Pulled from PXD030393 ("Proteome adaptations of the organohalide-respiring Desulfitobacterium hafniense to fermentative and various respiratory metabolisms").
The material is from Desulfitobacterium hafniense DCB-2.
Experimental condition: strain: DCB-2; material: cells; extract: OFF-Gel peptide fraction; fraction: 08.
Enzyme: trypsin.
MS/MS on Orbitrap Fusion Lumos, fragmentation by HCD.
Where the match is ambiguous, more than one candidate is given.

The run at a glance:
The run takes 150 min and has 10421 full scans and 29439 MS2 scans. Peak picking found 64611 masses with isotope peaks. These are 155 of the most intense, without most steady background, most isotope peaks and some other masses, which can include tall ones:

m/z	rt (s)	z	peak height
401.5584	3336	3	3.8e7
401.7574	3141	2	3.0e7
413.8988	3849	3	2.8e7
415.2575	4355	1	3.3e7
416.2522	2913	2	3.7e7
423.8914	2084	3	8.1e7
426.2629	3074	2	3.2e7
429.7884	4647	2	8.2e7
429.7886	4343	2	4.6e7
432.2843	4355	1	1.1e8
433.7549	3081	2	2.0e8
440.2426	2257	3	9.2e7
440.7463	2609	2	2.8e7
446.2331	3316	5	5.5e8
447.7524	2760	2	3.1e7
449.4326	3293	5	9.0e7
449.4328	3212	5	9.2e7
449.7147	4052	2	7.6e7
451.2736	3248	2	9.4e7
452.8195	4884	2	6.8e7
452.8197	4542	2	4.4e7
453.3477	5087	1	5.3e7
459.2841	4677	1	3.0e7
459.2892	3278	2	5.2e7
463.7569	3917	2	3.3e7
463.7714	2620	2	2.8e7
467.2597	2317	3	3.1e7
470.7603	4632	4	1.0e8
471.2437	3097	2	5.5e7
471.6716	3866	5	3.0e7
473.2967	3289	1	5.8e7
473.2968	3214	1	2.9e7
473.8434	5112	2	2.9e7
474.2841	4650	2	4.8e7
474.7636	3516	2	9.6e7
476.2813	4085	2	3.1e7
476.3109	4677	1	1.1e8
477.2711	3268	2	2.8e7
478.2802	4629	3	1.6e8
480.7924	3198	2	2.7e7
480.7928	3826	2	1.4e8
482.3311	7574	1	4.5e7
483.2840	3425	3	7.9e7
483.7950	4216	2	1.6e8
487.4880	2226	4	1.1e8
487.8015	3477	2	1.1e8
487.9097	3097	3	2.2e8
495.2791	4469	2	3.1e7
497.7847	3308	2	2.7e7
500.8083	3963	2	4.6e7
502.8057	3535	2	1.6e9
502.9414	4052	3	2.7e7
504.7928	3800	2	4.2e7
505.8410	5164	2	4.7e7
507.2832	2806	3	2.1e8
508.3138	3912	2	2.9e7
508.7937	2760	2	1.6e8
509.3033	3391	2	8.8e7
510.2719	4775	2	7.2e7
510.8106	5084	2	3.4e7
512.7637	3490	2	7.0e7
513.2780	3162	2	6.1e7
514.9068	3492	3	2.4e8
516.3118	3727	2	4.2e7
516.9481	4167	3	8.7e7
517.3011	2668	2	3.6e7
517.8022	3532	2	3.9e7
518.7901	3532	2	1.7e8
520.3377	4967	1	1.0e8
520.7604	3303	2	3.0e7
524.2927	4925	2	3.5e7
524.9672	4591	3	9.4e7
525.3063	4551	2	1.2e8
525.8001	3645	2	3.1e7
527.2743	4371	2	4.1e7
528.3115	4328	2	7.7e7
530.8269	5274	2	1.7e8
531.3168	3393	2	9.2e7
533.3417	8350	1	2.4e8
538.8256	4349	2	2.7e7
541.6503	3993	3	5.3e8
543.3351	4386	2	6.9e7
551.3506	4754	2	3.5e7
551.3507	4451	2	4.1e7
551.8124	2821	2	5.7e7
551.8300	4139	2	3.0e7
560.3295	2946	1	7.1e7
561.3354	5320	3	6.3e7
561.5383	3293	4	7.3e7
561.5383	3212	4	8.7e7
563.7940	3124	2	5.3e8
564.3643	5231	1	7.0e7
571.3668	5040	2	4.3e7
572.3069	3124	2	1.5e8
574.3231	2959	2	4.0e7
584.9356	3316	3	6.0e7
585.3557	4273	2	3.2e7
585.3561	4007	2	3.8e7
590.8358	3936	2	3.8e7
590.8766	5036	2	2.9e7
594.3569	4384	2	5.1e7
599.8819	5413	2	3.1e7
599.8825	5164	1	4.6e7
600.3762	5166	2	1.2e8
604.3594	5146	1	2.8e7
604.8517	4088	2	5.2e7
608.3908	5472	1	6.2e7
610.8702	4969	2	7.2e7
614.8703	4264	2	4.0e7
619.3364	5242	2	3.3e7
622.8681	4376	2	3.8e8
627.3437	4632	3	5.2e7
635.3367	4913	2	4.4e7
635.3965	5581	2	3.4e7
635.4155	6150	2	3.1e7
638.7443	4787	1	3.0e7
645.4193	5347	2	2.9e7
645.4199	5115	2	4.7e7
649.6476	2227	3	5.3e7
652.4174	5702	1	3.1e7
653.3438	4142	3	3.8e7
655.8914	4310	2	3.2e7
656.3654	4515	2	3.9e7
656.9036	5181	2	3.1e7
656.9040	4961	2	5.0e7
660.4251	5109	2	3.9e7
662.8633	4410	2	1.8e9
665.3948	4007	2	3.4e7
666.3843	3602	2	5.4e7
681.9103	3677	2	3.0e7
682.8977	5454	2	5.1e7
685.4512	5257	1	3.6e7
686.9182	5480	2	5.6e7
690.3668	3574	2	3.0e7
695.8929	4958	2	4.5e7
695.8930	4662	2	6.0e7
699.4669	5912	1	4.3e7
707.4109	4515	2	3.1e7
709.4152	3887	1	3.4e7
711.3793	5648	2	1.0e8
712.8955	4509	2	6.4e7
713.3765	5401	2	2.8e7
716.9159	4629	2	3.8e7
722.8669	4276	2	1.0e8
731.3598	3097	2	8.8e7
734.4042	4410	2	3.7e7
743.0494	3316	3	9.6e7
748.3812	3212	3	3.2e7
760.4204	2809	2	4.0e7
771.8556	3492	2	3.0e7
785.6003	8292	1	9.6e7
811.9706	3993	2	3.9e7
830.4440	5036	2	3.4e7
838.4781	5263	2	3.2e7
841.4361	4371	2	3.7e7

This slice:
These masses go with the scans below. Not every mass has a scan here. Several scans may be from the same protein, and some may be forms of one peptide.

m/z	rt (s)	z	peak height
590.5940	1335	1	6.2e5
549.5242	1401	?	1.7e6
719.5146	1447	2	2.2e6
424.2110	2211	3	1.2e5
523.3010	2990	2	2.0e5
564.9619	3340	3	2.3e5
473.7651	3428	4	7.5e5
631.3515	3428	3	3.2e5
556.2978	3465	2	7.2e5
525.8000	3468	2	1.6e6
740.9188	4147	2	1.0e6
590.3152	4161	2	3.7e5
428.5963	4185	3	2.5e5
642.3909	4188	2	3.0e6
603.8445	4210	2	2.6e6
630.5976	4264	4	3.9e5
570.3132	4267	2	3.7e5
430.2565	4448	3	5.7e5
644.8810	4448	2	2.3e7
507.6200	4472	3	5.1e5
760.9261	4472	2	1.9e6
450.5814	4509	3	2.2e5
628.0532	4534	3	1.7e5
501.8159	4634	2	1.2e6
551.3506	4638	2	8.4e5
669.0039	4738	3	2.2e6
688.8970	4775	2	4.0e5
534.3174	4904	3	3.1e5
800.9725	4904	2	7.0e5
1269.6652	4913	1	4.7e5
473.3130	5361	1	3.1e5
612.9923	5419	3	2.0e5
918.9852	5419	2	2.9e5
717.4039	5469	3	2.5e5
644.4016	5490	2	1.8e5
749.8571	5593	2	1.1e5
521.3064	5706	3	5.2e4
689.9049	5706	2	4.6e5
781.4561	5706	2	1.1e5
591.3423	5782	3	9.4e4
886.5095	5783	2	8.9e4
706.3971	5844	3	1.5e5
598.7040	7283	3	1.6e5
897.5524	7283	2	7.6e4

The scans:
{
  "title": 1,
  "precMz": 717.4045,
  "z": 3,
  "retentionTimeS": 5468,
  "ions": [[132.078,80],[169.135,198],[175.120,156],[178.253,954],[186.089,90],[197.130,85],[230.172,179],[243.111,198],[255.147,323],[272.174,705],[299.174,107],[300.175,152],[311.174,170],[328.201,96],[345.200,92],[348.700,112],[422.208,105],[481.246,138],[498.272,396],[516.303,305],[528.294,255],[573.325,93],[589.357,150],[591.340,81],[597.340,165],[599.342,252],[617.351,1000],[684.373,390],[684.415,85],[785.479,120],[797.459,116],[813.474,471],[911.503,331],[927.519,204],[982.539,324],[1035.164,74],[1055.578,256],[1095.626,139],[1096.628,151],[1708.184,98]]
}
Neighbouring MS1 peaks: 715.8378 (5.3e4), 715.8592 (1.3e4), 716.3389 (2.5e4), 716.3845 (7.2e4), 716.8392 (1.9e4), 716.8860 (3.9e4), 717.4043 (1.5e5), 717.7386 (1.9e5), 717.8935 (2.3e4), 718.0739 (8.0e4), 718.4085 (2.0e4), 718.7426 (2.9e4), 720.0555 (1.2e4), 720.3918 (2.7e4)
Shortlist:
- [TMT6plex]-GTQTPVNQLANISVPEPR (very strong)
Explained peaks: 169.135: int. PV-CO | 175.120: y1 | 186.089: int. AN | 197.130: int. PV | 230.172: tag ion | 243.111: int. NQ | 255.147: y2-NH3 | 272.174: y2 | 299.174: y5++ | 311.174: int. PVN | 481.246: y4-NH3 | 498.272: y4 | 516.303: b3 | 589.357: a4 | 597.340: y5 | 599.342: b4-H2O | 617.351: b4 | 684.373: y6 | 785.479: a6 | 797.459: y7 | 813.474: b6 | 911.503: y8 | 927.519: b7 | 982.539: y9 | 1055.578: b8 | 1095.626: y10 | 1096.628: y10 iso1

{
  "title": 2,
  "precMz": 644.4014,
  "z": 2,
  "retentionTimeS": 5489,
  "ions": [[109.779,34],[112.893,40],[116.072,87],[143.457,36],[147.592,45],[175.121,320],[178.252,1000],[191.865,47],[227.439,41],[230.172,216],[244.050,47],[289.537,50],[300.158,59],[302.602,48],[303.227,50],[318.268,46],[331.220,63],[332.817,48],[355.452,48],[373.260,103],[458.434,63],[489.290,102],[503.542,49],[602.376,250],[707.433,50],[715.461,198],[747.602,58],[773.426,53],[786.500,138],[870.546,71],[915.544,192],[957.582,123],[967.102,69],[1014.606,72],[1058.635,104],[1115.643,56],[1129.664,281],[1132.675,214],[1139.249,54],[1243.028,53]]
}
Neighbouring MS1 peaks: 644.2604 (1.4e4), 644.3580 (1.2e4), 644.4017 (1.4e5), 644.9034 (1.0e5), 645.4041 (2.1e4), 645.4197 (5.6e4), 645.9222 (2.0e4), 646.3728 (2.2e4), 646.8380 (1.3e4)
Shortlist:
- [TMT6plex]-TSAIIAEVVR (very strong)
Explained peaks: 175.121: y1 | 230.172: tag ion | 300.158: int. AEV | 303.227: a1 | 331.220: b1 | 373.260: y3 | 489.290: b3 | 602.376: b4 | 715.461: b5 | 786.500: b6 | 870.546: y8 | 915.544: b7 | 957.582: y9 | 1014.606: b8

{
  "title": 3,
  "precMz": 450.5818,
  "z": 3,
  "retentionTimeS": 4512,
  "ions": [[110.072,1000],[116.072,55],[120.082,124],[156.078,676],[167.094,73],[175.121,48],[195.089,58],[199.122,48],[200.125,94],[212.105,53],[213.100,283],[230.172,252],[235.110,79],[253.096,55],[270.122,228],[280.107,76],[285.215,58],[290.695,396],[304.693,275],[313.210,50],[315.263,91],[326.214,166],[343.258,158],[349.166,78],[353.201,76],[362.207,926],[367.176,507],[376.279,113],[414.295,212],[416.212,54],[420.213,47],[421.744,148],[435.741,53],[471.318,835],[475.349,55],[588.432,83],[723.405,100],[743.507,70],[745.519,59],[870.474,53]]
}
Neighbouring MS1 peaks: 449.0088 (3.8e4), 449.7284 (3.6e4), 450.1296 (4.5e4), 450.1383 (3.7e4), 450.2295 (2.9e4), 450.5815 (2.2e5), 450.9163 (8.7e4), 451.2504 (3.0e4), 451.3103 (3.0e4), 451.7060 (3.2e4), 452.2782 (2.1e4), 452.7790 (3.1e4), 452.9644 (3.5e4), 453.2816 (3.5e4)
Shortlist:
- [TMT6plex]-IAGHDFIPGGH (very strong)
Explained peaks: 110.072: immonium H | 120.082: immonium F | 156.078: y1 | 195.089: y2-H2O | 212.105: int. PGG | 213.100: y2 | 230.172: tag ion | 253.096: int. HD | 270.122: y3 | 304.693: b4++ | 315.263: a1 | 343.258: b1 | 349.166: y4-H2O | 353.201: b5-H2O++ | 362.207: b5++ | 367.176: y4 | 414.295: b2 | 435.741: b6++ | 471.318: b3 | 723.405: b5 | 870.474: b6

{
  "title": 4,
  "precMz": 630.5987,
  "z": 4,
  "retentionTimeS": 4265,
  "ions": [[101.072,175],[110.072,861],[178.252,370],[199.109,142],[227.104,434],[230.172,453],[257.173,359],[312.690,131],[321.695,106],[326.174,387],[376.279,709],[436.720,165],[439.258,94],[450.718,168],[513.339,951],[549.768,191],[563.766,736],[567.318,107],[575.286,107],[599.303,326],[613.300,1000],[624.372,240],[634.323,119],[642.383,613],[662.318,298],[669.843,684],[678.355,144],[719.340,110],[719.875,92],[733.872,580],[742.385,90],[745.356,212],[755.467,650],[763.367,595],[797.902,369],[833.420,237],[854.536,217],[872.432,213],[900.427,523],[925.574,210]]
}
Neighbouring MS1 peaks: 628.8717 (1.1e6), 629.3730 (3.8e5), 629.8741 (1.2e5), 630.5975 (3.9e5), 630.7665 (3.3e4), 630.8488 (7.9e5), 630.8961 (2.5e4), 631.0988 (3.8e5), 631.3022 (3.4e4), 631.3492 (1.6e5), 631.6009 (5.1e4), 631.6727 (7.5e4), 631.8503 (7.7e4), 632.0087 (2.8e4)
Shortlist:
- [TMT6plex]-AGC[Carbamidomethyl]GSTHPEVLQQAVIEHK[TMT6plex] (very strong)
Explained peaks: 101.072: immonium Q | 110.072: immonium H | 199.109: int. PE-CO | 227.104: int. PE | 230.172: tag ion | 257.173: y2++ | 312.690: y3-H2O++ | 321.695: y3++ | 326.174: int. PEV | 376.279: y1 | 439.258: int. PEVL | 450.718: b7++ | 513.339: y2 | 563.766: b9++ | 567.318: int. PEVLQ | 575.286: b4 | 613.300: b10++ | 624.372: y3-H2O | 634.323: a5 | 642.383: y3 | 662.318: b5 | 669.843: b11++ | 733.872: b12++ | 745.356: b6-H2O | 755.467: y4 | 763.367: b6 | 797.902: b13++ | 833.420: b14++ | 854.536: y5 | 872.432: a7 | 900.427: b7 | 925.574: y6

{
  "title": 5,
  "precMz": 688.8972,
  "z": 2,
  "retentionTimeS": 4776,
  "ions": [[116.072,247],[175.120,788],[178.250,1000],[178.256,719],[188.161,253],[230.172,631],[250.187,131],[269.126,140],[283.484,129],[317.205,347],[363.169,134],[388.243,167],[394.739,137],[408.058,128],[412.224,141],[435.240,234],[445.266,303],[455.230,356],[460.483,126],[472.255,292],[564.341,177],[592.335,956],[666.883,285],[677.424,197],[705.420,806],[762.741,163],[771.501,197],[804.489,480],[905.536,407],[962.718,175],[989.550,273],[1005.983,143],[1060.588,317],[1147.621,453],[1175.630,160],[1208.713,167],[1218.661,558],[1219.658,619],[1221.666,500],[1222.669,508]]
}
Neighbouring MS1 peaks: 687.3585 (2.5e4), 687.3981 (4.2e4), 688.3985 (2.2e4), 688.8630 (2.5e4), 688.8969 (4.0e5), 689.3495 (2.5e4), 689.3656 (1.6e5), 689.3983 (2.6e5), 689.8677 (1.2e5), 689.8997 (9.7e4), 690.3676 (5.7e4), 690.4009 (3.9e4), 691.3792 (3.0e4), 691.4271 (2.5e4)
Shortlist:
- [TMT6plex]-SAGFIVTPAER (very strong)
Explained peaks: 175.120: y1 | 230.172: tag ion | 317.205: b1 | 388.243: b2 | 445.266: b3 | 455.230: y4-NH3 | 472.255: y4 | 564.341: a4 | 592.335: b4 | 677.424: a5 | 705.420: b5 | 804.489: b6 | 905.536: b7 | 989.550: y9 | 1060.588: y10

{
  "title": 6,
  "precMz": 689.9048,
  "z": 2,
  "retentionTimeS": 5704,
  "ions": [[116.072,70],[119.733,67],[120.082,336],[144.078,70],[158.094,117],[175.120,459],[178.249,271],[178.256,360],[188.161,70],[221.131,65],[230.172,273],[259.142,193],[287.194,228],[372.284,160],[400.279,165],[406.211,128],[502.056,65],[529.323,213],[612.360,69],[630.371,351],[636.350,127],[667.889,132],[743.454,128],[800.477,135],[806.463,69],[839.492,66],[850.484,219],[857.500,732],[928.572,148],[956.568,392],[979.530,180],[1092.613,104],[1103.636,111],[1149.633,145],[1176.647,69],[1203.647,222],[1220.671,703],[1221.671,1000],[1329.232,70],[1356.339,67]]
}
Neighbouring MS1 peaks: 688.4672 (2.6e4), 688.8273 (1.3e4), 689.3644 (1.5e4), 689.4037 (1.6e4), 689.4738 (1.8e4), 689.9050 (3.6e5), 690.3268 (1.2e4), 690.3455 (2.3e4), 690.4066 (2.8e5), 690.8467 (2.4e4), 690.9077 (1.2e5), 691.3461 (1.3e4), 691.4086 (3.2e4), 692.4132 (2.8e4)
Shortlist:
- [TMT6plex]-GIETLGGVFTR (very strong)
Explained peaks: 120.082: immonium F | 158.094: y1-NH3 | 175.120: y1 | 230.172: tag ion | 259.142: y2-NH3 | 287.194: b1 | 372.284: a2 | 400.279: b2 | 406.211: y3-NH3 | 529.323: b3 | 612.360: b4-H2O | 630.371: b4 | 636.350: y6 | 743.454: b5 | 800.477: b6 | 839.492: b7-H2O | 850.484: y8 | 857.500: b7 | 928.572: a8 | 956.568: b8 | 979.530: y9 | 1092.613: y10 | 1103.636: b9

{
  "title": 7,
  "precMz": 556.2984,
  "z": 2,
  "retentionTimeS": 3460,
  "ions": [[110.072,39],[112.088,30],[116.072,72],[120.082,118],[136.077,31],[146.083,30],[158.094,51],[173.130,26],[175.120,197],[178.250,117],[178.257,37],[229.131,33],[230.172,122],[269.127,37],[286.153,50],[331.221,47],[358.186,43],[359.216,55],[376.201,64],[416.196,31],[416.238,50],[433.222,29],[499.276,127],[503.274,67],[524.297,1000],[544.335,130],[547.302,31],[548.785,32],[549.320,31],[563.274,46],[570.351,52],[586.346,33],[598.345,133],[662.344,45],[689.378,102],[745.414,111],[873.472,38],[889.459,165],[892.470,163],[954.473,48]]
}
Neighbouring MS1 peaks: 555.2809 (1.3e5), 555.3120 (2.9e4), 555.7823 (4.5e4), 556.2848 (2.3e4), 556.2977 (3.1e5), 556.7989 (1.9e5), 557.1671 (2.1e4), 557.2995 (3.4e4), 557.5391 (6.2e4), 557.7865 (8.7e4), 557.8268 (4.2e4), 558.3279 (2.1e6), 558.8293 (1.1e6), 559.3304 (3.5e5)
Shortlist:
- [TMT6plex]-EGM[Oxidation]VFQR (very strong)
Explained peaks: 112.088: immonium R-NH3 | 120.082: immonium F | 158.094: y1-NH3 | 175.120: y1 | 230.172: tag ion | 286.153: y2-NH3 | 331.221: a1 | 359.216: b1 | 416.238: b2 | 433.222: y3-NH3 | 499.276: b3-CH4SO | 524.297: prec-CH4SO++ | 549.320: y4 | 563.274: b3 | 598.345: b4-CH4SO | 662.344: b4 | 689.378: y6-CH4SO | 745.414: b5-CH4SO | 873.472: b6-CH4SO

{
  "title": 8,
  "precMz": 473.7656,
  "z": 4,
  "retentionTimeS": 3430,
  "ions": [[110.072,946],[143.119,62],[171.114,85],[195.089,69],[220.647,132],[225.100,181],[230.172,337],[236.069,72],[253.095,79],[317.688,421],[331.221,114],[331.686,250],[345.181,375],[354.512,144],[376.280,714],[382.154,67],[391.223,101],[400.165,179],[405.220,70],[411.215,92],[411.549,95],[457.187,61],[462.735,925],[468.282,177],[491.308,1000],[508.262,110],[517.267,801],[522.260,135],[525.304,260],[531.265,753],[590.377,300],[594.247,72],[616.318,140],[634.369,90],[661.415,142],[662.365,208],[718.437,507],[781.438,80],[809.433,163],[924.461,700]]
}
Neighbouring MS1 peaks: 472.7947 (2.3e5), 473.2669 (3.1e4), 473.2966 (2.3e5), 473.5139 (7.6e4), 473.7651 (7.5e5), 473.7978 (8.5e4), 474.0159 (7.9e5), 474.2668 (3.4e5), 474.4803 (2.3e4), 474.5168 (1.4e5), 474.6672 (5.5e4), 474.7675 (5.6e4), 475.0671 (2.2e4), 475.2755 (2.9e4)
Shortlist:
- [TMT6plex]-THGHFDHIGAVDK[TMT6plex] (very strong)
Explained peaks: 110.072: immonium H | 143.119: int. IG-CO | 171.114: int. IG | 195.089: int. HG | 225.100: int. DH-CO | 230.172: tag ion | 253.095: int. DH | 331.221: b1 | 331.686: b4++ | 354.512: b7+++ | 376.280: y1 | 400.165: int. HFD | 405.220: b5++ | 411.215: b9+++ | 411.549: b9+++ iso1 | 457.187: int. GHFD | 462.735: b6++ | 468.282: b2 | 491.308: y2 | 522.260: b7-H2O++ | 525.304: b3 | 531.265: b7++ | 590.377: y3 | 616.318: b9++ | 634.369: a4 | 661.415: y4 | 662.365: b4 | 718.437: y5 | 781.438: a5 | 809.433: b5 | 924.461: b6

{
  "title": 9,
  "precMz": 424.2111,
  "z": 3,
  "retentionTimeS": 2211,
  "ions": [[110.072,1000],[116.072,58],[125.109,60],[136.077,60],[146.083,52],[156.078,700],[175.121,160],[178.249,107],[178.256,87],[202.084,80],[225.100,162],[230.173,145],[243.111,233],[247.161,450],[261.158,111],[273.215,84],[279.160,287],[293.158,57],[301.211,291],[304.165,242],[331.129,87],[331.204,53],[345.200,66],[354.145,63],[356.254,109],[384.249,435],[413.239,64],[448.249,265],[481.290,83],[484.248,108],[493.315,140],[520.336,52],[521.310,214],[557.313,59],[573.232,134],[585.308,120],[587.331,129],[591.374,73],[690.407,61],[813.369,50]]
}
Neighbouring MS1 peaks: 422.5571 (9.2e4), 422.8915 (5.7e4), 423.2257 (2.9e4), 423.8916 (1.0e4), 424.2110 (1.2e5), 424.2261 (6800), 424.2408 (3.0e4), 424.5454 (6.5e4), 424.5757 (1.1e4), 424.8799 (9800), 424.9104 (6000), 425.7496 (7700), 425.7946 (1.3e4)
Shortlist:
- [TMT6plex]-AM[Oxidation]HLSNESH (very strong)
Explained peaks: 110.072: immonium H | 156.078: y1 | 202.084: int. SN | 225.100: y2-H2O | 230.173: tag ion | 243.111: y2 | 273.215: a1 | 293.158: b3++ | 301.211: b1 | 331.129: int. SNE | 354.145: y3-H2O | 384.249: b2-CH4SO | 448.249: b2 | 521.310: b3-CH4SO | 557.313: a3 | 573.232: y5 | 585.308: b3

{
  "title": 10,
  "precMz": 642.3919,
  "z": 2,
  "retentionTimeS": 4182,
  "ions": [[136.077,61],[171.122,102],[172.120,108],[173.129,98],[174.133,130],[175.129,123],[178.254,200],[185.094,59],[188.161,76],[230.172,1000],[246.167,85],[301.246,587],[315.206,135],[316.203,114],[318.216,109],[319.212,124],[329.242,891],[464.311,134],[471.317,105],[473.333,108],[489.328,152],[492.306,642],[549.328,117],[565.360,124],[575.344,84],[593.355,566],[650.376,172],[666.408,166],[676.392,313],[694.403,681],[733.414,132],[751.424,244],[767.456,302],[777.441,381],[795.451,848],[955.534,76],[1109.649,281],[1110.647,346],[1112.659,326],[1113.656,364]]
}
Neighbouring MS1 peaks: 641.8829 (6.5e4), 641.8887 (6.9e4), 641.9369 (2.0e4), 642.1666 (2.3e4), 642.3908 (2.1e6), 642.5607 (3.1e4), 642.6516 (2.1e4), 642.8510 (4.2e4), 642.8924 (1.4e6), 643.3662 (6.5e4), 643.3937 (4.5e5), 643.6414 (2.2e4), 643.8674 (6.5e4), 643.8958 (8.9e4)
Shortlist:
- [TMT6plex]-VYTTTP[Oxidation]K[TMT6plex] (strong)
Explained peaks: 136.077: immonium Y | 230.172: tag ion | 301.246: a1 | 329.242: b1 | 464.311: a2 | 471.317: y2-H2O | 489.328: y2 | 492.306: b2 | 565.360: a3 | 575.344: b3-H2O | 593.355: b3 | 666.408: a4 | 676.392: b4-H2O | 694.403: b4 | 767.456: a5 | 777.441: b5-H2O | 795.451: b5 | 955.534: y6

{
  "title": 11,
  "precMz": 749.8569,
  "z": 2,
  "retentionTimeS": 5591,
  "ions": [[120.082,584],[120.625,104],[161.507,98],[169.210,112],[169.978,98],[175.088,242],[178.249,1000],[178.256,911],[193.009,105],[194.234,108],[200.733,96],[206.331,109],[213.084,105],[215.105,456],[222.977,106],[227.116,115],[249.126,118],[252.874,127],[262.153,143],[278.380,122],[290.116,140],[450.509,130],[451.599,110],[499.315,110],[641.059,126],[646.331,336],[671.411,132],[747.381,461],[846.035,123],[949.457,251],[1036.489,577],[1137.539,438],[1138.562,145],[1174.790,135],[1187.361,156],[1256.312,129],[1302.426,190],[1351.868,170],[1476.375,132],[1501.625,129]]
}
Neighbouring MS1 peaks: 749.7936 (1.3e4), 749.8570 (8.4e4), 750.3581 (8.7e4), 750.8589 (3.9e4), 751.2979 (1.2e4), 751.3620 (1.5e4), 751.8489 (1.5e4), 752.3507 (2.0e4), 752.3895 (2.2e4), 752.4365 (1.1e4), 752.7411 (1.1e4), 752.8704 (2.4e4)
Shortlist: not identified

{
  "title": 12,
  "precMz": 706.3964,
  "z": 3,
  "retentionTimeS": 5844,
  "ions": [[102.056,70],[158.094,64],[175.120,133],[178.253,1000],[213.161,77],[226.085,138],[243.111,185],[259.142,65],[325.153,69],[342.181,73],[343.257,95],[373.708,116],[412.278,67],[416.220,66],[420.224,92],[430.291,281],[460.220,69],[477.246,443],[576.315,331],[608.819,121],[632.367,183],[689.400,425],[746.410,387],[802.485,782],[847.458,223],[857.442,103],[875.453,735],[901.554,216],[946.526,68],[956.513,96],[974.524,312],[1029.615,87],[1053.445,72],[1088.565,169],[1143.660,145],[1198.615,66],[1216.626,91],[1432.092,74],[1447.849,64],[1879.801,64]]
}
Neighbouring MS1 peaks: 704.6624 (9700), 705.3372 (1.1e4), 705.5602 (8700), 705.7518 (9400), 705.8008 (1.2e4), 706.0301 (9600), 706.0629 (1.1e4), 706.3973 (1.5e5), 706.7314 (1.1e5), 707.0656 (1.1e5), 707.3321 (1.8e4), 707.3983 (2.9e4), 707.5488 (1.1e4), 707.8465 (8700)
Shortlist:
- [TMT6plex]-LSW[Oxidation]NEVNQVILVGGSTR (strong)
Explained peaks: 102.056: immonium E | 158.094: y1-NH3 | 175.120: y1 | 213.161: int. VI | 243.111: int. NQ | 259.142: y2-NH3 | 342.181: int. VNQ | 343.257: b1 | 412.278: b2-H2O | 420.224: y4 | 430.291: b2 | 460.220: y5-NH3 | 477.246: y5 | 576.315: y6 | 632.367: b3 | 689.400: y7 | 746.410: b4 | 802.485: y8 | 847.458: a5 | 857.442: b5-H2O | 875.453: b5 | 901.554: y9 | 946.526: a6 | 956.513: b6-H2O | 974.524: b6 | 1029.615: y10 | 1088.565: b7 | 1143.660: y11 | 1198.615: b8-H2O | 1216.626: b8

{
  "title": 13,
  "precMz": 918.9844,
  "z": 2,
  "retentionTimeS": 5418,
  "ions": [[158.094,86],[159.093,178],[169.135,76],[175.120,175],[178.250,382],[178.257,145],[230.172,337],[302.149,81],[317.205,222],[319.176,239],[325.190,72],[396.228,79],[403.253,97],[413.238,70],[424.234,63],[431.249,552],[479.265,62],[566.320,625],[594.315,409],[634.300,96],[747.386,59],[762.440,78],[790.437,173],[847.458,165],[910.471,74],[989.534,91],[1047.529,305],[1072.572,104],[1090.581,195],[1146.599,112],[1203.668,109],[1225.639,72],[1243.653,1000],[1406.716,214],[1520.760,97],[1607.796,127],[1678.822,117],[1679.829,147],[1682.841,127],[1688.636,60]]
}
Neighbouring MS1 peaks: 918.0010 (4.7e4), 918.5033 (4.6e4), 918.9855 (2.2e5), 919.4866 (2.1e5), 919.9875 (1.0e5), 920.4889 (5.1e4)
Shortlist:
- [TMT6plex]-SNYPVGAATLWESGR (very strong)
Explained peaks: 158.094: y1-NH3 | 159.093: immonium W | 175.120: y1 | 230.172: tag ion | 302.149: y3-NH3 | 317.205: b1 | 319.176: y3 | 325.190: int. PVGA | 396.228: int. PVGAA | 403.253: a2 | 413.238: b2-H2O | 431.249: b2 | 566.320: a3 | 594.315: b3 | 634.300: y5 | 747.386: y6 | 762.440: a5 | 790.437: b5 | 847.458: b6 | 910.471: prec-NH3++ | 989.534: b8 | 1047.529: y10 | 1072.572: b9-H2O | 1090.581: b9 | 1146.599: y11 | 1203.668: b10 | 1225.639: y12-H2O | 1243.653: y12 | 1406.716: y13 | 1520.760: y14

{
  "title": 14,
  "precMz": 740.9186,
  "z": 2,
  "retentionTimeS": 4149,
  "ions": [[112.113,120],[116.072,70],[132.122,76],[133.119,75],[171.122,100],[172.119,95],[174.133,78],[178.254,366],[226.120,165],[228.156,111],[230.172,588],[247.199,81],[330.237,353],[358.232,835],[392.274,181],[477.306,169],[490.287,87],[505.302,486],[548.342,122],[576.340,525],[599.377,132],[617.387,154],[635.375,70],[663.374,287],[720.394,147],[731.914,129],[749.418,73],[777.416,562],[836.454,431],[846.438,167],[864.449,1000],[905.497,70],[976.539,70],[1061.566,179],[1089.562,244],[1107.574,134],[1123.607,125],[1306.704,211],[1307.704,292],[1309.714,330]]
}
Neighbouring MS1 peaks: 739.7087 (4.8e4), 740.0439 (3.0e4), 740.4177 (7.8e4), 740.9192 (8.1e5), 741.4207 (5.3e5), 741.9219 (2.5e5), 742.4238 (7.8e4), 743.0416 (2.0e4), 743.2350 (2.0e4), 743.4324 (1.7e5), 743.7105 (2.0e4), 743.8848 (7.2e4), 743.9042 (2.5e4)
Shortlist:
- [TMT6plex]-QFASGGSP[Oxidation]QK[TMT6plex] (moderate)
Explained peaks: 230.172: tag ion | 330.237: a1 | 358.232: b1 | 477.306: a2 | 505.302: b2 | 548.342: a3 | 576.340: b3 | 599.377: y3-H2O | 617.387: y3 | 635.375: a4 | 663.374: b4 | 720.394: b5 | 731.914: prec-H2O++ | 749.418: a6 | 777.416: b6 | 836.454: a7 | 846.438: b7-H2O | 864.449: b7 | 905.497: y7 | 976.539: y8 | 1123.607: y9

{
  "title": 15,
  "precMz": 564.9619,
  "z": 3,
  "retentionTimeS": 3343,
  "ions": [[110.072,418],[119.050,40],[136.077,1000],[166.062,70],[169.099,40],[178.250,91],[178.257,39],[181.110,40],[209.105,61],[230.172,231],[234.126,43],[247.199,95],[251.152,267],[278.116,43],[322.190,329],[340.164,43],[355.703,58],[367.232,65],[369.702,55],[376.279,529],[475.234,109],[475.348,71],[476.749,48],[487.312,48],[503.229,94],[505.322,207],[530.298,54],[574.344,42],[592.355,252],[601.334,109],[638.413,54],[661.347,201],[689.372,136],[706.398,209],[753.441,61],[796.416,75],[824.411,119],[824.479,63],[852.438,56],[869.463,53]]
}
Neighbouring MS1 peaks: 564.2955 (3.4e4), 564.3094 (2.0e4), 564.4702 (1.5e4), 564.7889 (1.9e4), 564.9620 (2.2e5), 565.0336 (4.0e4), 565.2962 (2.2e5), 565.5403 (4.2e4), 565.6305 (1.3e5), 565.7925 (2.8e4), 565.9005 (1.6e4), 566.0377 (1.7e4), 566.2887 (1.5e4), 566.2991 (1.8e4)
Shortlist:
- IHAPAGGGYYNSEK[TMT6plex] (very strong)
Explained peaks: 110.072: immonium H | 136.077: immonium Y | 169.099: int. AP | 181.110: int. HA-CO | 209.105: int. HA | 230.172: tag ion | 251.152: b2 | 278.116: int. YN | 322.190: b3 | 340.164: int. PAGGG | 376.279: y1 | 487.312: y2-H2O | 503.229: int. PAGGGY | 505.322: y2 | 574.344: y3-H2O | 592.355: y3 | 661.347: b8 | 689.372: y4-NH3 | 706.398: y4 | 796.416: a9 | 824.411: b9 | 852.438: y5-NH3 | 869.463: y5

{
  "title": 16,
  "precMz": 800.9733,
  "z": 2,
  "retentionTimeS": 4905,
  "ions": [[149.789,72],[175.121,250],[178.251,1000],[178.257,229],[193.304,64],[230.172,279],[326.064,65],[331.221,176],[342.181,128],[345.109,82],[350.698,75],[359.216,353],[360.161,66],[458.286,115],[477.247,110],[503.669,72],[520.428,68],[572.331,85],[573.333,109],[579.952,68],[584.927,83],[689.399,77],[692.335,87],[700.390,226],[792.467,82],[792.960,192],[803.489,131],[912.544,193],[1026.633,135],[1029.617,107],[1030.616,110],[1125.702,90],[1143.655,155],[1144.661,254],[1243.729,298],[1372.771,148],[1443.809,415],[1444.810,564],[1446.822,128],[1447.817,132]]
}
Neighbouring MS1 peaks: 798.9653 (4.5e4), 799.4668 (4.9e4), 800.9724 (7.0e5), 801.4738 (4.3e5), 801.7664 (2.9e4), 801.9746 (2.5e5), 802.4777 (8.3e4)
Against scan 12, the neutral mass is about 516.24 Da lighter. The peaks in common include scan 12's y1, y5, y7, y10 and y11. Moved by the same mass: that scan's b5 to 359.216 (b1 here), b6 to 458.286 (b2 here), b7 to 572.331 (b3 here), b8 to 700.390 (b4 here).
Shortlist:
- [TMT6plex]-EVNQVILVGGSTR (very strong)
Explained peaks: 175.121: y1 | 230.172: tag ion | 331.221: a1 | 342.181: int. VNQ | 359.216: b1 | 458.286: b2 | 477.247: y5 | 572.331: b3 | 689.399: y7 | 700.390: b4 | 792.467: prec-NH3++ | 912.544: b6 | 1029.617: y10 | 1030.616: y10 iso1 | 1143.655: y11

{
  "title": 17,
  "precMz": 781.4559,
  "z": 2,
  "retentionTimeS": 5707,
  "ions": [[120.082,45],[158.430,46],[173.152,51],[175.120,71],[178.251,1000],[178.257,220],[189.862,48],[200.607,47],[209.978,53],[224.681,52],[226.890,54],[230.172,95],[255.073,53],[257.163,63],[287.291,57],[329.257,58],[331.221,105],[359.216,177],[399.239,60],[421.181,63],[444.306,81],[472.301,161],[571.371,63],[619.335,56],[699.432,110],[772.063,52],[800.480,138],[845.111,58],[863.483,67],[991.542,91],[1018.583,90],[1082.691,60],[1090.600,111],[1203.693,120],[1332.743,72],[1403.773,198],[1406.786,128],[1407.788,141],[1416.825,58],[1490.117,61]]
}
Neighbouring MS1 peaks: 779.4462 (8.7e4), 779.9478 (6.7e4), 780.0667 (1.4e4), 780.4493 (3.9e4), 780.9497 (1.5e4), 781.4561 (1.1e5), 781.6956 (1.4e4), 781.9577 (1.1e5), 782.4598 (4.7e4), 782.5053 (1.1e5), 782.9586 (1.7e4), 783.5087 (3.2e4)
Shortlist:
- [TMT6plex]-ELVQTFAQAAVR (very strong)
Explained peaks: 120.082: immonium F | 175.120: y1 | 230.172: tag ion | 257.163: y2-NH3 | 331.221: a1 | 359.216: b1 | 399.239: y4-NH3 | 444.306: a2 | 472.301: b2 | 571.371: b3 | 699.432: b4 | 800.480: b5 | 863.483: y8 | 991.542: y9 | 1018.583: b7 | 1203.693: y11

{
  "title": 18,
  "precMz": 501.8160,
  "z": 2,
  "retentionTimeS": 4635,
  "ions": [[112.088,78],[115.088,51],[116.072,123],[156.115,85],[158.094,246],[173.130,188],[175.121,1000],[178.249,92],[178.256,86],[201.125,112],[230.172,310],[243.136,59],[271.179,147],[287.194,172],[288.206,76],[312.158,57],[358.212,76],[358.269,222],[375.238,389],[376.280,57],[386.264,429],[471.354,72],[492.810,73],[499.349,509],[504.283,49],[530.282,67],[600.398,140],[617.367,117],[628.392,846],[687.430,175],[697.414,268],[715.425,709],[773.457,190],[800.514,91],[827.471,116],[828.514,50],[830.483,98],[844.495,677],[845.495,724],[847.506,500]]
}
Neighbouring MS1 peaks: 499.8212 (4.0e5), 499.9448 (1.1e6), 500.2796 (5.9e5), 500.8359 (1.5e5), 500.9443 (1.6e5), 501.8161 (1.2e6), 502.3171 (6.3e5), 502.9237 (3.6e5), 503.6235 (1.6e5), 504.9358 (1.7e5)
Shortlist:
- [TMT6plex]-GVLESLR (strong)
Explained peaks: 112.088: immonium R-NH3 | 158.094: y1-NH3 | 173.130: int. SL-CO | 175.121: y1 | 201.125: int. SL | 230.172: tag ion | 243.136: int. LE | 271.179: y2-NH3 | 287.194: b1 | 288.206: y2 | 358.212: y3-NH3 | 358.269: a2 | 375.238: y3 | 386.264: b2 | 471.354: a3 | 492.810: prec-H2O++ | 499.349: b3 | 504.283: y4 | 600.398: a4 | 617.367: y5 | 628.392: b4 | 687.430: a5 | 697.414: b5-H2O | 715.425: b5 | 800.514: a6 | 828.514: b6

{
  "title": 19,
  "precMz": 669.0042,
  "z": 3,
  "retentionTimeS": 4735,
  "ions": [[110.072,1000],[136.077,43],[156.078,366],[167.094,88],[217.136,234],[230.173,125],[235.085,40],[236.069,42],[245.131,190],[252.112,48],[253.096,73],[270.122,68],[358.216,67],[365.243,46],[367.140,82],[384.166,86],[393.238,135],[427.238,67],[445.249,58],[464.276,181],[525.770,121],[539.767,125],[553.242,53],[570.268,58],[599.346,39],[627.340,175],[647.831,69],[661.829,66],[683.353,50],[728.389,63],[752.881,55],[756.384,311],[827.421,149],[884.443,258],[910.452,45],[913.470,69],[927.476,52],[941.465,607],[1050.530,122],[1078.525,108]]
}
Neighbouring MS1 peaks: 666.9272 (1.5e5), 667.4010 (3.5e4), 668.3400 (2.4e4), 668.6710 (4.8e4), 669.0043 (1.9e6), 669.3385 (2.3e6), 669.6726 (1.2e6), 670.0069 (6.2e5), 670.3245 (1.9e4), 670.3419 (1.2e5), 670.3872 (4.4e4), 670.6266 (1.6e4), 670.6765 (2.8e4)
Shortlist:
- [TMT6plex]-YAYEAGGHPFLSVNNH (very strong)
Explained peaks: 110.072: immonium H | 136.077: immonium Y | 156.078: y1 | 217.136: int. PF-CO | 230.173: tag ion | 245.131: int. PF | 252.112: y2-H2O | 253.096: y2-NH3 | 270.122: y2 | 358.216: int. PFL | 365.243: a1 | 367.140: y3-NH3 | 384.166: y3 | 393.238: b1 | 445.249: int. PFLS | 464.276: b2 | 539.767: b8++ | 553.242: y5-NH3 | 570.268: y5 | 599.346: a3 | 627.340: b3 | 661.829: b10++ | 683.353: y6 | 728.389: a4 | 752.881: b12-H2O++ | 756.384: b4 | 827.421: b5 | 884.443: b6 | 910.452: y8-NH3 | 913.470: a7 | 927.476: y8 | 941.465: b7 | 1050.530: a8 | 1078.525: b8

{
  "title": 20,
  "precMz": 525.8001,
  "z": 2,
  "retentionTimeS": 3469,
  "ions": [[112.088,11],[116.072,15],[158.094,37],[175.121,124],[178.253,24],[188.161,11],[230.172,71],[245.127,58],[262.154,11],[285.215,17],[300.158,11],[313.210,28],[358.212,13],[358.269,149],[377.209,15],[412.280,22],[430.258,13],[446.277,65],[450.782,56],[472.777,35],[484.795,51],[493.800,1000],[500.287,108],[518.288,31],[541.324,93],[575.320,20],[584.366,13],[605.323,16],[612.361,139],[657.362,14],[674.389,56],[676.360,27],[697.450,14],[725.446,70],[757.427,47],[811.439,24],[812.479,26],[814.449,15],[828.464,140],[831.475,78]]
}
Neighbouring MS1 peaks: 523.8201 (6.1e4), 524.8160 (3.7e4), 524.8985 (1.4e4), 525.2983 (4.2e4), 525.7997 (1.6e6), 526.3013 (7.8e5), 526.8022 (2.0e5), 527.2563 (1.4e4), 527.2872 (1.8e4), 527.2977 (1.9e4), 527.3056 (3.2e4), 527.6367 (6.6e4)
Shortlist:
- [TMT6plex]-M[Oxidation]VEALSR (very strong)
Explained peaks: 112.088: immonium R-NH3 | 158.094: y1-NH3 | 175.121: y1 | 230.172: tag ion | 245.127: y2-NH3 | 262.154: y2 | 358.212: y3-NH3 | 377.209: b1 | 412.280: b2-CH4SO | 446.277: y4 | 493.800: prec-CH4SO++ | 541.324: b3-CH4SO | 575.320: y5 | 605.323: b3 | 612.361: b4-CH4SO | 657.362: y6-NH3 | 674.389: y6 | 676.360: b4 | 725.446: b5-CH4SO | 812.479: b6-CH4SO

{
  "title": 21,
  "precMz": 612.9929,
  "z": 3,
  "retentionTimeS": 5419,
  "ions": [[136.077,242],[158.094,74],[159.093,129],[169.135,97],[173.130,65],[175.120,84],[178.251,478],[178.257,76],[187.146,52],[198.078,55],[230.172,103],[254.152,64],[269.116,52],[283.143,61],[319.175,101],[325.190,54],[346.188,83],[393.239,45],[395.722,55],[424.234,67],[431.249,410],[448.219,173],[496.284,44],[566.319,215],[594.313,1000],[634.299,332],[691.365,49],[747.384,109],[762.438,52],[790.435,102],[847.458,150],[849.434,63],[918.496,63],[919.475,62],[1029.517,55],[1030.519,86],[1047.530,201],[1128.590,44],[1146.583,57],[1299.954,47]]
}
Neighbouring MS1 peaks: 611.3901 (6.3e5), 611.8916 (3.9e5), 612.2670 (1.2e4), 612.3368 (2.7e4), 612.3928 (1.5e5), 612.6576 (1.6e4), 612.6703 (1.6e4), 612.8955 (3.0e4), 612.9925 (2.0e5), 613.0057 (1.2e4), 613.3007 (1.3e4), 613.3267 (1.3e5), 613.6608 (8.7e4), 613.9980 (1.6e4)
Same neutral mass as scan 13, at another charge and at about the same time. Shared peaks include that scan's b3, b5, b6, y1, y3, y5, y6 and y10.
Shortlist:
- [TMT6plex]-SNYPVGAATLWESGR (very strong)
Explained peaks: 136.077: immonium Y | 158.094: y1-NH3 | 159.093: immonium W | 175.120: y1 | 230.172: tag ion | 254.152: int. PVG | 319.175: y3 | 325.190: int. PVGA | 431.249: b2 | 448.219: y4 | 566.319: a3 | 594.313: b3 | 634.299: y5 | 691.365: b4 | 747.384: y6 | 762.438: a5 | 790.435: b5 | 847.458: b6 | 918.496: b7 | 919.475: y8 | 1029.517: y10-H2O | 1047.530: y10 | 1128.590: y11-H2O

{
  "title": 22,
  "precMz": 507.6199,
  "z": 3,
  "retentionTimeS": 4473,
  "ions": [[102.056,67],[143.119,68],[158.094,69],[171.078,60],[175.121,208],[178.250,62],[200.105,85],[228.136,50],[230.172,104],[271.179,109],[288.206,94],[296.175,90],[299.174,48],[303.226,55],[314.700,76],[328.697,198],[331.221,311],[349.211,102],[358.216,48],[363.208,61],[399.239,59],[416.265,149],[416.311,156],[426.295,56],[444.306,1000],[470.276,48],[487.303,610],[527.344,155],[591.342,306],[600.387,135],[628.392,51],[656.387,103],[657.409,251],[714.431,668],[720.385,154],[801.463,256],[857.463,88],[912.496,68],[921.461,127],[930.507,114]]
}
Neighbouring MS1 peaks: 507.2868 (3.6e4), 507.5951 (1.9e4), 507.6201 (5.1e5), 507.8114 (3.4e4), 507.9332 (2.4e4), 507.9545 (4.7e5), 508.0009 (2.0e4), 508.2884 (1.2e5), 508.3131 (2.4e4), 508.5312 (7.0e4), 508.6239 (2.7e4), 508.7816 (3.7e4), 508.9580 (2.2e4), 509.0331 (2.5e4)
Shortlist:
- [TMT6plex]-TIM[Oxidation]ESGGLAQIR (very strong)
Explained peaks: 102.056: immonium E | 158.094: y1-NH3 | 175.121: y1 | 200.105: int. AQ | 228.136: int. GGL | 230.172: tag ion | 271.179: y2-NH3 | 288.206: y2 | 299.174: int. GGLA | 303.226: a1 | 331.221: b1 | 399.239: y3-NH3 | 416.265: y3 | 416.311: a2 | 426.295: b2-H2O | 444.306: b2 | 470.276: y4-NH3 | 487.303: y4 | 527.344: b3-CH4SO | 591.342: b3 | 600.387: y5 | 656.387: b4-CH4SO | 657.409: y6 | 714.431: y7 | 720.385: b4 | 801.463: y8 | 857.463: b7-CH4SO | 912.496: y9-H2O | 921.461: b7 | 930.507: y9

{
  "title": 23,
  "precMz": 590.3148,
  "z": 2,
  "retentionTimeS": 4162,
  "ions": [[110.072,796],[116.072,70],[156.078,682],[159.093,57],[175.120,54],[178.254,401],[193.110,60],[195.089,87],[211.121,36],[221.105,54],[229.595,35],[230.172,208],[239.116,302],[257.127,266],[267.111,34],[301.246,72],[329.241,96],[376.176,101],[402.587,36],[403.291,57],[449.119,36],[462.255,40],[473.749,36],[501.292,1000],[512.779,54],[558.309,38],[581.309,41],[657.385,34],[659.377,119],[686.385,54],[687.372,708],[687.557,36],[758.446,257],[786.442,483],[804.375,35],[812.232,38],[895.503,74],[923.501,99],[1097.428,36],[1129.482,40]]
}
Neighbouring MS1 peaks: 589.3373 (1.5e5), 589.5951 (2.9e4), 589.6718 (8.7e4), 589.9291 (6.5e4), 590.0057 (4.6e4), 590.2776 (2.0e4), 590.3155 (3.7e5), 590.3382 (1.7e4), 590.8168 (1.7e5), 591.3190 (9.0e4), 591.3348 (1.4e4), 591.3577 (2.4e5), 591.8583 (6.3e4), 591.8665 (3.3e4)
Shortlist:
- [TMT6plex]-VGDWVHTH (very strong)
Explained peaks: 110.072: immonium H | 156.078: y1 | 159.093: immonium W | 230.172: tag ion | 239.116: y2-H2O | 257.127: y2 | 301.246: a1 | 329.241: b1 | 376.176: y3-H2O | 462.255: b6++ | 501.292: b3 | 512.779: b7++ | 581.309: prec-H2O++ | 659.377: a4 | 687.372: b4 | 758.446: a5 | 786.442: b5 | 895.503: a6 | 923.501: b6

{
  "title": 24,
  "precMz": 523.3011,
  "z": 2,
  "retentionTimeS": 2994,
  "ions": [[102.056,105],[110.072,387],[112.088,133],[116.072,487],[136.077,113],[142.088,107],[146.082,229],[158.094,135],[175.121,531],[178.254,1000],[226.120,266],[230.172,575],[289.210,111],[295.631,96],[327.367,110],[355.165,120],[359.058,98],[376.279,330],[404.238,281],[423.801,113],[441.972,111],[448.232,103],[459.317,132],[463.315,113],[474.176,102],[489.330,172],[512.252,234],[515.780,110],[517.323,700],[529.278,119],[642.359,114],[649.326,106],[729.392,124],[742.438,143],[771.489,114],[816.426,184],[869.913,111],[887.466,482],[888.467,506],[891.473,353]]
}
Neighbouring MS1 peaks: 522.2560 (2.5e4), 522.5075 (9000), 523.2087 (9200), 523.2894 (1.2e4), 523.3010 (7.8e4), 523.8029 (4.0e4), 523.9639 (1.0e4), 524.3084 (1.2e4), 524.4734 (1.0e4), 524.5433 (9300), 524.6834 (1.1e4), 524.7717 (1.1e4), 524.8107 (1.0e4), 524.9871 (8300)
Shortlist:
- [TMT6plex]-SSLPQER (very strong)
Explained peaks: 102.056: immonium E | 112.088: immonium R-NH3 | 158.094: y1-NH3 | 175.121: y1 | 230.172: tag ion | 289.210: a1 | 355.165: int. PQE | 404.238: b2 | 489.330: a3 | 512.252: y4-NH3 | 517.323: b3 | 529.278: y4 | 642.359: y5 | 729.392: y6 | 742.438: b5

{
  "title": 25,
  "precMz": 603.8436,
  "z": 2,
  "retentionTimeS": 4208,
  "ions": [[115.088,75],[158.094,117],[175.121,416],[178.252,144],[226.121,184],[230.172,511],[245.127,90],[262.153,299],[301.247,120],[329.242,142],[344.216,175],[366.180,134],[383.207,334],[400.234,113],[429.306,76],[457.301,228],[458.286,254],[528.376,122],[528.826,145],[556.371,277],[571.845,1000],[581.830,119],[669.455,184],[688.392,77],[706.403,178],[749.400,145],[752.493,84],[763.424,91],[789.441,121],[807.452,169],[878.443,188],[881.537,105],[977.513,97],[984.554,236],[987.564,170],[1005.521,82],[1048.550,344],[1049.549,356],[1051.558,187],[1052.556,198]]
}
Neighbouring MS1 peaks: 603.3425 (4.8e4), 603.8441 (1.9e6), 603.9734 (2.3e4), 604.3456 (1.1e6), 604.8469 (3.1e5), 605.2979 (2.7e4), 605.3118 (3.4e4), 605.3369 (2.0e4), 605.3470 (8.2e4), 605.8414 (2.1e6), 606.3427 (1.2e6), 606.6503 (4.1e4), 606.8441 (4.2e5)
Shortlist:
- [TMT6plex]-VEFTTPQR (very strong)
Explained peaks: 158.094: y1-NH3 | 175.121: y1 | 230.172: tag ion | 301.247: a1 | 329.242: b1 | 383.207: y3-NH3 | 400.234: y3 | 458.286: b2 | 688.392: b4-H2O | 706.403: b4 | 749.400: y6 | 789.441: b5-H2O | 807.452: b5 | 878.443: y7

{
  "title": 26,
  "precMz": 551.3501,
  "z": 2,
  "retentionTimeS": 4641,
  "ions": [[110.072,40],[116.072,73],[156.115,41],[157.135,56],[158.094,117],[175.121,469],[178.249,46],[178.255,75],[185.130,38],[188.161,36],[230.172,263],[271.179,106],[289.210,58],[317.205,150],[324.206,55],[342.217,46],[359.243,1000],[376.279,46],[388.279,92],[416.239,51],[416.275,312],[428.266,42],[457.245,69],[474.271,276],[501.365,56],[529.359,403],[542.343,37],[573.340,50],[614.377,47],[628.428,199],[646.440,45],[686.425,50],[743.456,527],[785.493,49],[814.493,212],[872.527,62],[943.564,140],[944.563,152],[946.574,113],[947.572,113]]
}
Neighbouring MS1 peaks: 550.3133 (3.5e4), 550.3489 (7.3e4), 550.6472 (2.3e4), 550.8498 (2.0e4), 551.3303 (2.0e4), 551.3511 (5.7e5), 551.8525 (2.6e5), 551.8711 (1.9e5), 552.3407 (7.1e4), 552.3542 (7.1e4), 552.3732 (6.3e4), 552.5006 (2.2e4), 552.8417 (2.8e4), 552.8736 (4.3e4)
Shortlist:
- [TMT6plex]-SVIVN[Deamidated]ALR (very strong)
Explained peaks: 157.135: int. AL-CO | 158.094: y1-NH3 | 175.121: y1 | 185.130: int. AL | 230.172: tag ion | 271.179: y2-NH3 | 289.210: a1 | 317.205: b1 | 342.217: y3-NH3 | 359.243: y3 | 388.279: a2 | 416.275: b2 | 457.245: y4-NH3 | 474.271: y4 | 501.365: a3 | 529.359: b3 | 542.343: prec-H2O++ | 573.340: y5 | 628.428: b4 | 686.425: y6 | 743.456: b5 | 785.493: y7 | 814.493: b6

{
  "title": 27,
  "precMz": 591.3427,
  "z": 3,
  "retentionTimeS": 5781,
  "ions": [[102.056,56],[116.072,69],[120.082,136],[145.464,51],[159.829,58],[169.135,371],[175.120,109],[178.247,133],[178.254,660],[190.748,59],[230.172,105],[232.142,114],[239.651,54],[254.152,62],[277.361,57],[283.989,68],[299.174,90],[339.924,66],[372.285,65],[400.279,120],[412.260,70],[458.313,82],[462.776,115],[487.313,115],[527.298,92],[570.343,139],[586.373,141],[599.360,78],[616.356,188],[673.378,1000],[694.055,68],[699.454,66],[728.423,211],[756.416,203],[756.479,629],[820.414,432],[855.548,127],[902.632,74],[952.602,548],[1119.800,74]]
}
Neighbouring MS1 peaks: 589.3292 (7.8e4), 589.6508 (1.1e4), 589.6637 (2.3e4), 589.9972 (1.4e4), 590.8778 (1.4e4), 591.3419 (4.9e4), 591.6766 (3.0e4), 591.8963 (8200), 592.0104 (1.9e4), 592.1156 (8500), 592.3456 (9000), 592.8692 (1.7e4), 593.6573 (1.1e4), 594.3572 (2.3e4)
Shortlist:
- [TMT6plex]-GLSEGM[Oxidation]PVGLQLIGR (very strong)
Explained peaks: 102.056: immonium E | 175.120: y1 | 230.172: tag ion | 232.142: y2 | 254.152: int. PVG | 299.174: int. GLQ | 372.285: a2 | 400.279: b2 | 412.260: int. GLQL | 458.313: y4 | 487.313: b3 | 586.373: y5 | 616.356: b4 | 673.378: b5 | 699.454: y6 | 756.416: b6-CH4SO | 756.479: y7 | 820.414: b6 | 855.548: y8 | 952.602: y9

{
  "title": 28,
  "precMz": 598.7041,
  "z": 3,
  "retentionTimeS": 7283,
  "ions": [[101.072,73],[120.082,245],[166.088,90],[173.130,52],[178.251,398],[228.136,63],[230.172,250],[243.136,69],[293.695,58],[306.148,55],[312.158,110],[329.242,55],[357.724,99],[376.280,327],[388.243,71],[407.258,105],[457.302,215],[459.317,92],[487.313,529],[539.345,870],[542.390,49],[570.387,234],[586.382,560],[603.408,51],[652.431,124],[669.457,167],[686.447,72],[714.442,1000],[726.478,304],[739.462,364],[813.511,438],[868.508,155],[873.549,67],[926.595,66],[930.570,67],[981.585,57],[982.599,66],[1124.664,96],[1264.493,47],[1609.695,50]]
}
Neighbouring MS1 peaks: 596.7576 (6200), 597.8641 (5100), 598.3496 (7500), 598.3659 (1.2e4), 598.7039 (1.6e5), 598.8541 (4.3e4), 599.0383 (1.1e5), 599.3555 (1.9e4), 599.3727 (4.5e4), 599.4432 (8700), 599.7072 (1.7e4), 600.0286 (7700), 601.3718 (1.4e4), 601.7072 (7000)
Shortlist:
- [TMT6plex]-ASVVQVLESIYK[TMT6plex] (very strong)
Explained peaks: 101.072: immonium Q | 228.136: int. VQ | 230.172: tag ion | 243.136: int. LE | 376.280: y1 | 388.243: b2 | 459.317: a3 | 487.313: b3 | 539.345: y2 | 586.382: b4 | 652.431: y3 | 686.447: a5 | 714.442: b5 | 739.462: y4 | 813.511: b6 | 868.508: y5 | 926.595: b7 | 981.585: y6 | 1124.664: b9-H2O

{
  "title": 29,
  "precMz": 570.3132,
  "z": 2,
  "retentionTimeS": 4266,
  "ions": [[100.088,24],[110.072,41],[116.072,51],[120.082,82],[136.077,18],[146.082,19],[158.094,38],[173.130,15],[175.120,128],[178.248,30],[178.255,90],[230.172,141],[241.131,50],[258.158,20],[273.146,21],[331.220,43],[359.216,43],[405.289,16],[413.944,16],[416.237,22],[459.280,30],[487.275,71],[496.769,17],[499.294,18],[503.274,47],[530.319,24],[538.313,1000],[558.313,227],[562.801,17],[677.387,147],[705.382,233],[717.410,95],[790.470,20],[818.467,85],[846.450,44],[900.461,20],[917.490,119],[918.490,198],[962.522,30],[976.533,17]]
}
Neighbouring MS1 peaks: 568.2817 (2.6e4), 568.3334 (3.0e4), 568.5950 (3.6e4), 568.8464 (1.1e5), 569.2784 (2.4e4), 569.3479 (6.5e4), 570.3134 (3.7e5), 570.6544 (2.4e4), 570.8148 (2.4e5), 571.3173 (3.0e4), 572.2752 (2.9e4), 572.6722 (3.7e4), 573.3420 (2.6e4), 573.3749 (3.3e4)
Shortlist:
- [TMT6plex]-EGAAFLM[Oxidation]R (very strong)
Explained peaks: 120.082: immonium F | 158.094: y1-NH3 | 175.120: y1 | 230.172: tag ion | 258.158: y2-CH4SO | 331.220: a1 | 359.216: b1 | 416.237: b2 | 459.280: a3 | 487.275: b3 | 530.319: a4 | 538.313: prec-CH4SO++ | 558.313: b4 | 677.387: a5 | 705.382: b5 | 717.410: y7-CH4SO | 790.470: a6 | 818.467: b6

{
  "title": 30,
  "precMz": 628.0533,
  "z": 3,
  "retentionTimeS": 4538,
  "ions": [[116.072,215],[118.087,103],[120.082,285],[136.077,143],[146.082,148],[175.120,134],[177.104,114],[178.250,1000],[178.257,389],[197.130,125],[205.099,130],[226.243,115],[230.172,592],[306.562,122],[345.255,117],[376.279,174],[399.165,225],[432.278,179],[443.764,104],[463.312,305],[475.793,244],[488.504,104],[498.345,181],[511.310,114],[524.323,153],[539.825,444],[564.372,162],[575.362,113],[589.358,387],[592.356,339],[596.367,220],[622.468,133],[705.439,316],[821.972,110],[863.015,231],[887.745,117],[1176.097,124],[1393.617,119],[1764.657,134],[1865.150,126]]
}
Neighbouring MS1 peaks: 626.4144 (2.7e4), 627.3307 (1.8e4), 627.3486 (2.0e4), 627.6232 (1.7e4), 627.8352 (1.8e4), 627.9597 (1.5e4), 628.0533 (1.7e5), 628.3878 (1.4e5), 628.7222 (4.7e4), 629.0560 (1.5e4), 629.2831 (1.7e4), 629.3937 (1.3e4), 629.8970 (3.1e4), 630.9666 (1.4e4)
Shortlist:
- [TMT6plex]-K[TMT6plex]FESAGVIESK[TMT6plex] (very strong)
Explained peaks: 120.082: immonium F | 230.172: tag ion | 376.279: y1 | 432.278: b3++ | 463.312: y2 | 475.793: b4++ | 511.310: b5++ | 539.825: b6++ | 589.358: b7++ | 592.356: y3 | 705.439: y4

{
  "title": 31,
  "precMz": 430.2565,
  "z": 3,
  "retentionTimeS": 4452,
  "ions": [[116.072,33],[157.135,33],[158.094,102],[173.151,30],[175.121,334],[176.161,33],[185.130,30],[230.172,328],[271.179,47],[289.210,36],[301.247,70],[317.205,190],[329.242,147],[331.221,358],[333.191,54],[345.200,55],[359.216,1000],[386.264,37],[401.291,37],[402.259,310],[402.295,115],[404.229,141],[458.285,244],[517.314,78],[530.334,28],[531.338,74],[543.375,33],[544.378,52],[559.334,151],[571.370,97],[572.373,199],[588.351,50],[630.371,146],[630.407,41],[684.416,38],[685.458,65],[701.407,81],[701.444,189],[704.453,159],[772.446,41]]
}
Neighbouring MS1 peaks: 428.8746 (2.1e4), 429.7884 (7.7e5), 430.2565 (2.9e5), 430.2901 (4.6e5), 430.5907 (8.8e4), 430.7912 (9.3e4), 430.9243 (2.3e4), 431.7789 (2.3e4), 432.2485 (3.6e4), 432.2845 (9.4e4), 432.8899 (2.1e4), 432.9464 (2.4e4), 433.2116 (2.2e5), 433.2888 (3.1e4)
Shortlist:
- [TMT6plex]-VTEAAALASAR (very strong)
Explained peaks: 158.094: y1-NH3 | 175.121: y1 | 230.172: tag ion | 301.247: a1 | 329.242: b1 | 333.191: y3 | 402.295: a2 | 404.229: y4 | 517.314: y5 | 531.338: a3 | 559.334: b3 | 588.351: y6 | 630.371: b4 | 701.407: b5 | 772.446: b6

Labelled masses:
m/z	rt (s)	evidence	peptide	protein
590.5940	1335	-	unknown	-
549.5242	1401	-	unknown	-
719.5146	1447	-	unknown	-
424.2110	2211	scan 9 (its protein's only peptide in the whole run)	[TMT6plex]-AM[Oxidation]HLSNESH	Sigma54 specific transcriptional regulator, Fis family (B8G009) (rests on one peptide)
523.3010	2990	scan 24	[TMT6plex]-SSLPQER	Flagellar motor switch protein FliG (B8FTR5)
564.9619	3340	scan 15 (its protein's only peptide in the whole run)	IHAPAGGGYYNSEK[TMT6plex]	Ubiquitin-associated-domain-containing protein (B8FSQ4) (rests on one peptide)
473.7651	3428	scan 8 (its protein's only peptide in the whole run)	[TMT6plex]-THGHFDHIGAVDK[TMT6plex]	Beta-lactamase domain protein (B8FQT7) (rests on one peptide)
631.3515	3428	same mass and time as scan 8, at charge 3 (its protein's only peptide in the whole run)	[TMT6plex]-THGHFDHIGAVDK[TMT6plex]	Beta-lactamase domain protein (B8FQT7) (rests on one peptide)
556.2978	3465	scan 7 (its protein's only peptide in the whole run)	[TMT6plex]-EGM[Oxidation]VFQR	Helicase domain protein (B8FV56) (rests on one peptide)
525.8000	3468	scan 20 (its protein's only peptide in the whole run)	[TMT6plex]-M[Oxidation]VEALSR	Hydro-lyase, Fe-S type, tartrate/fumarate subfamily, beta subunit (B8FVJ9) (rests on one peptide)
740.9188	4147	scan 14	[TMT6plex]-QFASGGSP[Oxidation]QK[TMT6plex] (uncertain)	rpsL, if the peptide is right
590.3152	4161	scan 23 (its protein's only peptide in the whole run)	[TMT6plex]-VGDWVHTH	SAF domain protein (B8FVM2) (rests on one peptide)
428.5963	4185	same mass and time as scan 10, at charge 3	[TMT6plex]-VYTTTP[Oxidation]K[TMT6plex]	rpsL
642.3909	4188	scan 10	[TMT6plex]-VYTTTP[Oxidation]K[TMT6plex]	rpsL
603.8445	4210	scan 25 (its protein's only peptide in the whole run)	[TMT6plex]-VEFTTPQR	mnmA (rests on one peptide)
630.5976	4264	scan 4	[TMT6plex]-AGC[Carbamidomethyl]GSTHPEVLQQAVIEHK[TMT6plex]	glmM
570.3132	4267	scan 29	[TMT6plex]-EGAAFLM[Oxidation]R	radA
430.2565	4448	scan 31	[TMT6plex]-VTEAAALASAR	Fructose-1,6-bisphosphatase (B8FZ80)
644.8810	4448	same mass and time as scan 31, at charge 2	[TMT6plex]-VTEAAALASAR	Fructose-1,6-bisphosphatase (B8FZ80)
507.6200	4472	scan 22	[TMT6plex]-TIM[Oxidation]ESGGLAQIR	L-lactate permease (B8G2Q9)
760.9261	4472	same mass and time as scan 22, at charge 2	[TMT6plex]-TIM[Oxidation]ESGGLAQIR	L-lactate permease (B8G2Q9)
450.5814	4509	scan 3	[TMT6plex]-IAGHDFIPGGH	NADH:flavin oxidoreductase/NADH oxidase (B8FWN9)
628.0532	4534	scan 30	[TMT6plex]-K[TMT6plex]FESAGVIESK[TMT6plex]	codY
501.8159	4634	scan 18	[TMT6plex]-GVLESLR	Mg chelatase, subunit ChlI (B8FRI9)
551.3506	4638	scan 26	[TMT6plex]-SVIVN[Deamidated]ALR	codY
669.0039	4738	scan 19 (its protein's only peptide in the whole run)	[TMT6plex]-YAYEAGGHPFLSVNNH	Putative aminopeptidase (B8FTI6) (rests on one peptide)
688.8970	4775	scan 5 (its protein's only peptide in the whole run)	[TMT6plex]-SAGFIVTPAER	Zinc finger SWIM domain protein (B8FRC7) (rests on one peptide)
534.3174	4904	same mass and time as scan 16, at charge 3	[TMT6plex]-EVNQVILVGGSTR	dnaK
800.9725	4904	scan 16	[TMT6plex]-EVNQVILVGGSTR	dnaK
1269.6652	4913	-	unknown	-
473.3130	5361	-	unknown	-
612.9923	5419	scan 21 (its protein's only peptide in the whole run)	[TMT6plex]-SNYPVGAATLWESGR	Cytidine deaminase (B8FUL1) (rests on one peptide)
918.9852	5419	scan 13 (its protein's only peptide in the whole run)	[TMT6plex]-SNYPVGAATLWESGR	Cytidine deaminase (B8FUL1) (rests on one peptide)
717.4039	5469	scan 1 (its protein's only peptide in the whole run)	[TMT6plex]-GTQTPVNQLANISVPEPR	frr (rests on one peptide)
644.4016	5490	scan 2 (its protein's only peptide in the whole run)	[TMT6plex]-TSAIIAEVVR	Polar amino acid ABC transporter, inner membrane subunit (B8FZN1) (rests on one peptide)
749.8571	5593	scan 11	unknown	-
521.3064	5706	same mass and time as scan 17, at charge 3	[TMT6plex]-ELVQTFAQAAVR	NADH:flavin oxidoreductase/NADH oxidase (B8FWN9)
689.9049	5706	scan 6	[TMT6plex]-GIETLGGVFTR	dnaK
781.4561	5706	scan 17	[TMT6plex]-ELVQTFAQAAVR	NADH:flavin oxidoreductase/NADH oxidase (B8FWN9)
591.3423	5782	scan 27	[TMT6plex]-GLSEGM[Oxidation]PVGLQLIGR	gatA
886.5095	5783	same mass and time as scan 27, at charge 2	[TMT6plex]-GLSEGM[Oxidation]PVGLQLIGR	gatA
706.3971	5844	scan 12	[TMT6plex]-LSW[Oxidation]NEVNQVILVGGSTR	dnaK
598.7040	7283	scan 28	[TMT6plex]-ASVVQVLESIYK[TMT6plex]	Basic membrane lipoprotein (B8FSS9)
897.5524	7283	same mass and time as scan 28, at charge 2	[TMT6plex]-ASVVQVLESIYK[TMT6plex]	Basic membrane lipoprotein (B8FSS9)

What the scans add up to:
- Scans 3 and 17: 2 peptides of NADH:flavin oxidoreductase/NADH oxidase (Dhaf_4536, B8FWN9). These scans cover residues 143-154 and 220-230 of its 682 residues.
- Scans 6, 12 and 16: 3 peptides of Chaperone protein DnaK (dnaK, B8FUN4). These scans cover residues 300-316 and 371-381 of its 614 residues.
- Scans 26 and 30: 2 peptides of Global transcriptional regulator CodY (codY, B8FRG7). These scans cover residues 217-235 of its 262 residues.